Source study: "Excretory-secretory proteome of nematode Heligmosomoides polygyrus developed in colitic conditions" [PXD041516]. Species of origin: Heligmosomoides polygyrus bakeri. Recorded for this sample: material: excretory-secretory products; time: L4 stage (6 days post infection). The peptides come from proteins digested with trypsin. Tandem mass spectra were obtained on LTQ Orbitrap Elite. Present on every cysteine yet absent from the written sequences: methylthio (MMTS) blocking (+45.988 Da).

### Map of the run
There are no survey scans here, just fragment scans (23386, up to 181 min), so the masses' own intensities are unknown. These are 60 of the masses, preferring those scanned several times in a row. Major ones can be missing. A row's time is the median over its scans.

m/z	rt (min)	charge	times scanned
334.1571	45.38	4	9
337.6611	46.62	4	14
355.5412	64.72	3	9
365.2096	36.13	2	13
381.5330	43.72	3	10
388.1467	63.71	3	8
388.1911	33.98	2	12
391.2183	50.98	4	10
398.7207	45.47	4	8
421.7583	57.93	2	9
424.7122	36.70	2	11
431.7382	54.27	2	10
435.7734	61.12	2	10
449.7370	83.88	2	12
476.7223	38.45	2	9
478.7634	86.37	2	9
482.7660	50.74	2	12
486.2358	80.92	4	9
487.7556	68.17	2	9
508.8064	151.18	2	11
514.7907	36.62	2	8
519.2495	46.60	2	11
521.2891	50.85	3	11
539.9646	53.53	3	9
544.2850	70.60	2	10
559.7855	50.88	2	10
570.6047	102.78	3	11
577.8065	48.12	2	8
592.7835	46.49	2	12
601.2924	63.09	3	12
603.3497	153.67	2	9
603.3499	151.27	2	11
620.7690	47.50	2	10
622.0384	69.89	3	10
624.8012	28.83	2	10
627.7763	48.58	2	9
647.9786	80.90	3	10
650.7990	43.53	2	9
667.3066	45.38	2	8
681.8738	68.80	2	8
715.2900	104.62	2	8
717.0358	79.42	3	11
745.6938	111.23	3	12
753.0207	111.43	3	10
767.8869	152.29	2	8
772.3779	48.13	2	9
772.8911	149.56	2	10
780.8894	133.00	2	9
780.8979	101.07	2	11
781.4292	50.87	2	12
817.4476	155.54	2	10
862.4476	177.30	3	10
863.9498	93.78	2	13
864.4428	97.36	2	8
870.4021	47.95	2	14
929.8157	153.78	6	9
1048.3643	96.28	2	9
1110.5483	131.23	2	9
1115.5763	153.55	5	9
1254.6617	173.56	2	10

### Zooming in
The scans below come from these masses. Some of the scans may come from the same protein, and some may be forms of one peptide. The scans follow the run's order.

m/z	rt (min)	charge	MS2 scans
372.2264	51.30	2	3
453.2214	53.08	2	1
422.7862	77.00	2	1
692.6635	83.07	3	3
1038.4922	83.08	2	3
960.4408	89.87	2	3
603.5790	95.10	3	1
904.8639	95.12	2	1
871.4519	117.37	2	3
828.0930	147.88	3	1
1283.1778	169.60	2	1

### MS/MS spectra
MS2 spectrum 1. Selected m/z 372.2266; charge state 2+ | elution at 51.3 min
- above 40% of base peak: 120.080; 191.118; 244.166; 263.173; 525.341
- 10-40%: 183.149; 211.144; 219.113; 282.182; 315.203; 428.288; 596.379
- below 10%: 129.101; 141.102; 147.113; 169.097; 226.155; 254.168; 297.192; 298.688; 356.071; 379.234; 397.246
Marked peaks:
ion	m/z
y1	147.113
y2	244.166
b3	315.203
y1-H2O	129.101
y2-H2O	226.155
b3-H2O	297.192
Possible peptides:
#1 KSVNAPK (tentative, 45%)
Source protein: Transmembrane protein 98 (HPBE_LOCUS21511, A0A183GGC4), if the peptide is right

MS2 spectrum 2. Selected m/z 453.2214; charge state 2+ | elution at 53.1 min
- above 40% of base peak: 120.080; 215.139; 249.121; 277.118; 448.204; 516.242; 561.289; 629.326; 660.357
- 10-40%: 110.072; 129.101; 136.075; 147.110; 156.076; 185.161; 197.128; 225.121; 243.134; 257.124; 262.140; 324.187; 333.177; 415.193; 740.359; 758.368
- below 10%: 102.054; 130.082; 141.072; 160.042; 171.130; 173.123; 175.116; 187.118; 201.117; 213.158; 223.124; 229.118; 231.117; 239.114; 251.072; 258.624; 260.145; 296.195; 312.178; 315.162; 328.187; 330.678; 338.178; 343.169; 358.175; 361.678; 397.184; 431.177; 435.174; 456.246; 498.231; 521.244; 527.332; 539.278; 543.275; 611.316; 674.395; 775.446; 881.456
Marked peaks:
ion	m/z
y1	156.076
y2	257.124
y3	358.175
y4	415.193
y5	516.242
y5 2+	258.624
y6	629.326
y7	758.368
b2	277.118
y2-H2O	239.114
y4-H2O	397.184
y5-H2O	498.231
y6-H2O	611.316
y7-H2O	740.359
a2	249.121
int(LT-H2O)	197.128
int(LT)	215.139
int(EL-H2O)	225.121
int(EL)	243.134
imm. E	102.054
imm. H	110.072
imm. F	120.080
Possible peptides:
#1 FELTGTTH (firm, 99%)
Source protein: Transthyretin-like family protein (HPBE_LOCUS7136, A0A183FJF0)

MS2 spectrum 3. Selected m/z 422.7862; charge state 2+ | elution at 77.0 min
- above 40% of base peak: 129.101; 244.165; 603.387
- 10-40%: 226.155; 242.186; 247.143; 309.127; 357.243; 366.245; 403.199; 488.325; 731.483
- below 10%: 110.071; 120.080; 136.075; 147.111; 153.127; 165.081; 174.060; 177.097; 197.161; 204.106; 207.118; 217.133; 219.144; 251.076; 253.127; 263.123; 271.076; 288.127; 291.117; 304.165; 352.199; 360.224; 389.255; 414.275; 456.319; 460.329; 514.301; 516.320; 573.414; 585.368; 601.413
Marked peaks:
ion	m/z
y1	147.111
y2	244.165
y3	357.243
y4	456.319
y5	603.387
y6	731.483
y6 2+	366.245
b2	242.186
b3	389.255
b4	488.325
b5	601.413
y1-H2O	129.101
y2-H2O	226.155
a4	460.329
a5	573.414
precursor-NH3 2+	414.275
int(FV)	247.143
imm. F	120.080
Possible peptides:
#1 LKFVIPK (firm, 99%)
Source protein: Transthyretin-like family protein (HPBE_LOCUS7136, A0A183FJF0)

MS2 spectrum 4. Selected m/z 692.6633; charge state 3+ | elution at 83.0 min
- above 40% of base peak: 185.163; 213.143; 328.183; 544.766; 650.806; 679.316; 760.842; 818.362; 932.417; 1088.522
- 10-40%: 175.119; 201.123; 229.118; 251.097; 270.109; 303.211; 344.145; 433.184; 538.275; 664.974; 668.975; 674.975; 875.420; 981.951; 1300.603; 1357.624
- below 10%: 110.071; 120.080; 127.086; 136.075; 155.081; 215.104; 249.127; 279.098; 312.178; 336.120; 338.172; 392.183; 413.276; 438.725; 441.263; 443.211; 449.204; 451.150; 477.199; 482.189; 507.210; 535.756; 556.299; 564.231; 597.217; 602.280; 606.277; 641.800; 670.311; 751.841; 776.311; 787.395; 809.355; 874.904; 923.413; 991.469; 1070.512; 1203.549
Marked peaks:
ion	m/z
y1	175.119
y2	303.211
y7 2+	438.725
y8	991.469
y9	1088.522
y9 2+	544.766
y10	1203.549
y10 2+	602.280
y11	1300.603
y11 2+	650.806
y12	1357.624
y12 2+	679.316
y13 2+	760.842
y14 2+	818.362
y15 2+	874.904
y16 2+	932.417
y17 2+	981.951
b3	328.183
b5	556.299
y9-H2O	1070.512
y9-H2O 2+	535.756
y11-H2O 2+	641.800
y12-H2O 2+	670.311
y13-H2O 2+	751.841
y14-H2O 2+	809.355
y16-H2O 2+	923.413
a2	185.163
int(GP-CO)	127.086
int(GP)	155.081
int(DI-CO)	201.123
int(VD)	215.104
int(DI)	229.118
int(GPD)	270.109
int(DY)	279.098
int(DYG)	336.120
int(DID)	344.145
int(IDY)	392.183
int(VDID)	443.211
int(IDYG)	449.204
int(DIDY)	507.210
imm. Y	136.075
Possible peptides:
#1 IVDIDYGPDPDDTLDEKR (firm, 99%)
Source protein: Transthyretin-like family protein (HPBE_LOCUS7136, A0A183FJF0)

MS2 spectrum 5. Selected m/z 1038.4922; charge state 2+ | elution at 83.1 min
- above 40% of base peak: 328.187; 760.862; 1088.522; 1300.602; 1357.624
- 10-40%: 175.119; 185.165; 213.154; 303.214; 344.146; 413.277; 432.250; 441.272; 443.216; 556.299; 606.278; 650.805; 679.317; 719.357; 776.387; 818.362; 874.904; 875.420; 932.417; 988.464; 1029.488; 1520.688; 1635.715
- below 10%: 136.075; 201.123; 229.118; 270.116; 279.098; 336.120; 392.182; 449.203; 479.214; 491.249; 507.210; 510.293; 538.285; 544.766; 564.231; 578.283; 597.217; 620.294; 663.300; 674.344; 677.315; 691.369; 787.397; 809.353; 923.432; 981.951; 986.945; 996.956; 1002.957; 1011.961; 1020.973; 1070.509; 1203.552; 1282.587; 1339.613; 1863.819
The same neutral mass as scan 4, in a different charge state and at about the same time. The peaks in common include that scan's y11, y11 2+, y12, y12 2+, y14 2+, y15 2+, y16 2+ and y17 2+.
Marked peaks:
ion	m/z
y1	175.119
y2	303.214
y9	1088.522
y9 2+	544.766
y10	1203.552
y11	1300.602
y11 2+	650.805
y12	1357.624
y12 2+	679.317
y13	1520.688
y14	1635.715
y14 2+	818.362
y15 2+	874.904
y16	1863.819
y16 2+	932.417
y17 2+	981.951
b3	328.187
b4	441.272
b5	556.299
b6	719.357
b7	776.387
b9	988.464
y9-H2O	1070.509
y11-H2O	1282.587
y12-H2O	1339.613
y14-H2O 2+	809.353
b5-H2O	538.285
a2	185.165
a4	413.277
a6	691.369
precursor-H2O 2+	1029.488
int(DI-CO)	201.123
int(DI)	229.118
int(DY)	279.098
int(DYG)	336.120
int(DID)	344.146
int(IDY)	392.182
int(VDID)	443.216
int(IDYG)	449.203
int(DIDY)	507.210
imm. Y	136.075
Possible peptides:
#1 IVDIDYGPDPDDTLDEKR (firm, 99%)
Source protein: Transthyretin-like family protein (HPBE_LOCUS7136, A0A183FJF0)

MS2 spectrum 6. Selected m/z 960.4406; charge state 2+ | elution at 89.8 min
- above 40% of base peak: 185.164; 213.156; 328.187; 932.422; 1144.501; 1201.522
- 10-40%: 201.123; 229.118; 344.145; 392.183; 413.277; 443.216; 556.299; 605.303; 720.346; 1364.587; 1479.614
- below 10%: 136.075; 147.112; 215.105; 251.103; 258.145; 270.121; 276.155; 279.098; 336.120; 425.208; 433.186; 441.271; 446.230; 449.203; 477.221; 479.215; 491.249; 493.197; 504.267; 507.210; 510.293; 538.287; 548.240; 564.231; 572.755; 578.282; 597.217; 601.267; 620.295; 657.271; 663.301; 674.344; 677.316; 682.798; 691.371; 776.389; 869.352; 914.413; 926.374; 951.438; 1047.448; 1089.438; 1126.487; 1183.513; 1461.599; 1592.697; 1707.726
Compared with scan 4, this peptide measures about 156.10 Da lighter. The peaks in common include that scan's b3 and b5. Moved by the same mass, divided by the ion's charge: that scan's y2 to 147.112 (y1 here), y9 to 932.422 (y8 here), y10 to 1047.448 (y9 here), y11 to 1144.501 (y10 here), y11 2+ to 572.755 (y10 2+ here).
Marked peaks:
ion	m/z
y1	147.112
y2	276.155
y4	504.267
y6	720.346
y8	932.422
y9	1047.448
y10	1144.501
y10 2+	572.755
y11	1201.522
y11 2+	601.267
y12	1364.587
y12 2+	682.798
y13	1479.614
y14	1592.697
y15	1707.726
b3	328.187
b4	441.271
b5	556.299
b7	776.389
y2-H2O	258.145
y8-H2O	914.413
y10-H2O	1126.487
y11-H2O	1183.513
y13-H2O	1461.599
b5-H2O	538.287
a2	185.164
a4	413.277
precursor-H2O 2+	951.438
int(DI-CO)	201.123
int(VD)	215.105
int(DI)	229.118
int(DY-CO)	251.103
int(DY)	279.098
int(DYG)	336.120
int(DID)	344.145
int(IDY)	392.183
int(VDID)	443.216
int(IDYG)	449.203
int(DIDY)	507.210
int(PDDTLD)	657.271
imm. Y	136.075
Possible peptides:
#1 IVDIDYGPDPDDTLDEK (firm, 99%)
Source protein: Transthyretin-like family protein (HPBE_LOCUS7136, A0A183FJF0)

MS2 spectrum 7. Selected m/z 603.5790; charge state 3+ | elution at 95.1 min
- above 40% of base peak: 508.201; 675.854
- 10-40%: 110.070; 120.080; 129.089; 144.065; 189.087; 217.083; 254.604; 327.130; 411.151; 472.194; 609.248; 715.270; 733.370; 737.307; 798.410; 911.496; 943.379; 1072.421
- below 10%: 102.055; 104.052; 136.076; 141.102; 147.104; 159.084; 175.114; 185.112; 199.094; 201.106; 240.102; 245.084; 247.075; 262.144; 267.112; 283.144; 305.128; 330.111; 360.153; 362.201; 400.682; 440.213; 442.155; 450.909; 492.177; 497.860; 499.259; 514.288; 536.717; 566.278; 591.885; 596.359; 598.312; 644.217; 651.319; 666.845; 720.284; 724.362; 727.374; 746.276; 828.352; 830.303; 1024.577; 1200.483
Marked peaks:
ion	m/z
y3	411.151
y4	508.201
y4 2+	254.604
y5	609.248
y5 2+	305.128
y6	737.307
b4	566.278
b5	715.270
b6	828.352
b7	943.379
b7 2+	472.194
b8	1072.421
b8 2+	536.717
b9	1200.483
y6-NH3	720.284
y6-H2O 2+	360.153
y12-H2O 2+	746.276
imm. E	102.055
imm. H	110.070
Possible peptides:
#1 IWHECLDEQTPCSR (firm, 99%)
Source protein: Transthyretin-like family protein (HPBE_LOCUS7136, A0A183FJF0)

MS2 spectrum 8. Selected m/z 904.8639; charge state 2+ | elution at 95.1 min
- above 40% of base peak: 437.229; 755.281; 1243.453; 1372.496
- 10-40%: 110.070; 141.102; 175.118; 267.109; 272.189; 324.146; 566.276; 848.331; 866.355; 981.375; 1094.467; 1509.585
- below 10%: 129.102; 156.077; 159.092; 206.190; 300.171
Marked peaks:
ion	m/z
y1	175.118
y7	866.355
y8	981.375
y9	1094.467
y10	1243.453
y11	1372.496
y12	1509.585
y12 2+	755.281
y13 2+	848.331
b2	300.171
b3	437.229
b4	566.276
int(HE)	267.109
int(WH)	324.146
imm. H	110.070
imm. W	159.092
Possible peptides:
#1 IWHECLDEQTPCSR (firm, 99%)
Source protein: Transthyretin-like family protein (HPBE_LOCUS7136, A0A183FJF0)

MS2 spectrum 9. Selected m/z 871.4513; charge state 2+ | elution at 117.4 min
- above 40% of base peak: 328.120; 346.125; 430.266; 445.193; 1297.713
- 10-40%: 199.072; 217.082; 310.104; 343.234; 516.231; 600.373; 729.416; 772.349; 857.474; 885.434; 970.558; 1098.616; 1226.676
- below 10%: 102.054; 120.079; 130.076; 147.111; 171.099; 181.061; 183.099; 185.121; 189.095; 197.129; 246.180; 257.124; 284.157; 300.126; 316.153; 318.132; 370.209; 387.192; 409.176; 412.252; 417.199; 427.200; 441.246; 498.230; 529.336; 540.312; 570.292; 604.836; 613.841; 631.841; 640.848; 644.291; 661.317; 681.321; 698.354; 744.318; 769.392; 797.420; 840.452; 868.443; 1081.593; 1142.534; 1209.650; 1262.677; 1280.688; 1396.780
Marked peaks:
ion	m/z
y1	147.111
y2	246.180
y3	343.234
y4	430.266
y5	529.336
y6	600.373
y7	729.416
y8	857.474
y9	970.558
y10	1098.616
y11	1226.676
y11 2+	613.841
y12	1297.713
y13	1396.780
b2	217.082
b3	346.125
b4	445.193
b5	516.231
b6	644.291
b7	772.349
b8	885.434
b10	1142.534
y4-H2O	412.252
y8-NH3	840.452
y10-NH3	1081.593
y11-NH3	1209.650
y11-H2O 2+	604.836
y12-NH3	1280.688
y12-NH3 2+	640.848
b2-H2O	199.072
a1	102.054
a3	318.132
a4	417.199
int(PV)	197.129
int(QQ)	257.124
int(SEV)	316.153
int(QQL)	370.209
int(AQQL)	441.246
Possible peptides:
#1 (ac)-SSEVAQQLQEAVSPVK (firm, 99%)
Source protein: HYPK_UBA domain-containing protein (HPBE_LOCUS20954, A0A183GF08)

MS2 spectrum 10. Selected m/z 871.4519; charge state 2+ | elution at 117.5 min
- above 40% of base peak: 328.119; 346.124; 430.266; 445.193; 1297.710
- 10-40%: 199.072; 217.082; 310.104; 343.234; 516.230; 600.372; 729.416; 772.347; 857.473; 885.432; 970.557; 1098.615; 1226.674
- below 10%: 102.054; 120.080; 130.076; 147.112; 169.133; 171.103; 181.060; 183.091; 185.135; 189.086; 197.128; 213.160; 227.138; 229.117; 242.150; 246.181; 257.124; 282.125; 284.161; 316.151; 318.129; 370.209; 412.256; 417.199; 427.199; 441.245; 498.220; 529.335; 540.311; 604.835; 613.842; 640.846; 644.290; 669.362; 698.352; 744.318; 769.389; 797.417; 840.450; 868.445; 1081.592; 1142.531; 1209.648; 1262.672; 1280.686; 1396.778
The same precursor as scan 9 and at about the same time. The peaks in common include that scan's y7, y8, y9, y10, y11, y11 2+, y12 and y13.
Marked peaks:
ion	m/z
y1	147.112
y2	246.181
y3	343.234
y4	430.266
y5	529.335
y6	600.372
y7	729.416
y8	857.473
y9	970.557
y10	1098.615
y11	1226.674
y11 2+	613.842
y12	1297.710
y13	1396.778
b2	217.082
b3	346.124
b4	445.193
b5	516.230
b6	644.290
b7	772.347
b8	885.432
b10	1142.531
y4-H2O	412.256
y8-NH3	840.450
y10-NH3	1081.592
y11-NH3	1209.648
y11-H2O 2+	604.835
y12-NH3	1280.686
y12-NH3 2+	640.846
b2-H2O	199.072
b5-H2O	498.220
a1	102.054
a2	189.086
a3	318.129
a4	417.199
int(PV-CO)	169.133
int(PV)	197.128
int(EV)	229.117
int(QL)	242.150
int(QQ)	257.124
int(VSP)	284.161
int(SEV)	316.151
int(QQL)	370.209
int(AQQL)	441.245
Possible peptides:
#1 (ac)-SSEVAQQLQEAVSPVK (firm, 99%)
Source protein: HYPK_UBA domain-containing protein (HPBE_LOCUS20954, A0A183GF08)

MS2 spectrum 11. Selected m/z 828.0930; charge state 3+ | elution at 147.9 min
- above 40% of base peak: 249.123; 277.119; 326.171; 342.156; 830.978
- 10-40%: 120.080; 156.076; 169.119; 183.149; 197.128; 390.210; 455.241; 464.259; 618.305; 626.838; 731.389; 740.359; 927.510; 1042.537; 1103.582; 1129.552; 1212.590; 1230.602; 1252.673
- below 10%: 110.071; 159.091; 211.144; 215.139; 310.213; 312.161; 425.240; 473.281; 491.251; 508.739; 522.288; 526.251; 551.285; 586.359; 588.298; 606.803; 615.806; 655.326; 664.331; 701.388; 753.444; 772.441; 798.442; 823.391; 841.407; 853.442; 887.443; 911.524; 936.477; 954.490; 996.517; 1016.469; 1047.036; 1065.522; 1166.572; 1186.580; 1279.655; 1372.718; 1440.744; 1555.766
Against scan 2, this peptide measures about 1576.83 Da heavier. Shared peaks include scan 2's b2 and y1. Shifted by that mass, divided by the ion's charge: scan 2's y5 2+ to 1047.036 (y18 2+ here).
Marked peaks:
ion	m/z
y1	156.076
y2	342.156
y3	455.241
y4	618.305
y5	731.389
y7	927.510
y7 2+	464.259
y8	1042.537
y10	1252.673
y10 2+	626.838
y17 2+	996.517
y18 2+	1047.036
y19 2+	1103.582
b2	277.119
b4	491.251
b9	1016.469
b9 2+	508.739
b10	1129.552
b11	1230.602
b11 2+	615.806
b12 2+	664.331
b13	1440.744
b14	1555.766
b11-H2O	1212.590
b11-H2O 2+	606.803
b12-H2O 2+	655.326
a2	249.123
int(PI-CO)	183.149
int(PV)	197.128
int(PI)	211.144
int(LT)	215.139
int(PVL)	310.213
int(PID)	326.171
int(IDPV)	425.240
int(PVLYI)	586.359
int(PVLYIW)	772.441
imm. H	110.071
imm. F	120.080
imm. W	159.091
Possible peptides:
#1 FELTGTTHELTPIDPVLYIWH (firm, 99%)
Source protein: Transthyretin-like family protein (HPBE_LOCUS7136, A0A183FJF0)

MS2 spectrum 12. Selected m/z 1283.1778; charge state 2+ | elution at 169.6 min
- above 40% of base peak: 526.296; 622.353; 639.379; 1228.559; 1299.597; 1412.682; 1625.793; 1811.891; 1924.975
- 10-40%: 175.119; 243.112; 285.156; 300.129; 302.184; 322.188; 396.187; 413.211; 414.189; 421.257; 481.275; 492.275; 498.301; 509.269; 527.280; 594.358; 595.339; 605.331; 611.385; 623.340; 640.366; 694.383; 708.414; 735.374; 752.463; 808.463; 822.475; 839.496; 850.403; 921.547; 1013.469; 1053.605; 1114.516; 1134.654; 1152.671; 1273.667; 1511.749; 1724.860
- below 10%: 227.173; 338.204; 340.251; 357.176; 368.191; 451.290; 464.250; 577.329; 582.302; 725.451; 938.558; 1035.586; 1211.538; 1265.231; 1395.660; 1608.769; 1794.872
Marked peaks: nothing assigned
Possible peptides: no confident match

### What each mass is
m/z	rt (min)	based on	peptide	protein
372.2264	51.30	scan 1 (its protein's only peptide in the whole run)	KSVNAPK (only a guess)	Transmembrane protein 98 (A0A183GGC4), if the peptide is right (rests on one peptide)
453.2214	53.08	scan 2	FELTGTTH	Transthyretin-like family protein (A0A183FJF0)
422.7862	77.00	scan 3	LKFVIPK	Transthyretin-like family protein (A0A183FJF0)
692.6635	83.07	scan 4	IVDIDYGPDPDDTLDEKR	Transthyretin-like family protein (A0A183FJF0)
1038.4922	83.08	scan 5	IVDIDYGPDPDDTLDEKR	Transthyretin-like family protein (A0A183FJF0)
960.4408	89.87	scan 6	IVDIDYGPDPDDTLDEK	Transthyretin-like family protein (A0A183FJF0)
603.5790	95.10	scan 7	IWHECLDEQTPCSR	Transthyretin-like family protein (A0A183FJF0)
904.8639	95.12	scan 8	IWHECLDEQTPCSR	Transthyretin-like family protein (A0A183FJF0)
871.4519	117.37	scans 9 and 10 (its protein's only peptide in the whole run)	(ac)-SSEVAQQLQEAVSPVK	HYPK_UBA domain-containing protein (A0A183GF08) (rests on one peptide)
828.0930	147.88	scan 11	FELTGTTHELTPIDPVLYIWH	Transthyretin-like family protein (A0A183FJF0)
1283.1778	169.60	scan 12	unknown	-

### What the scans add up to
- Scans 2, 3, 4, 5, 6, 7, 8 and 11: 6 peptides of Transthyretin-like family protein (HPBE_LOCUS7136, A0A183FJF0). These scans cover residues 46-63, 70-101 and 103-109 of its 143 residues.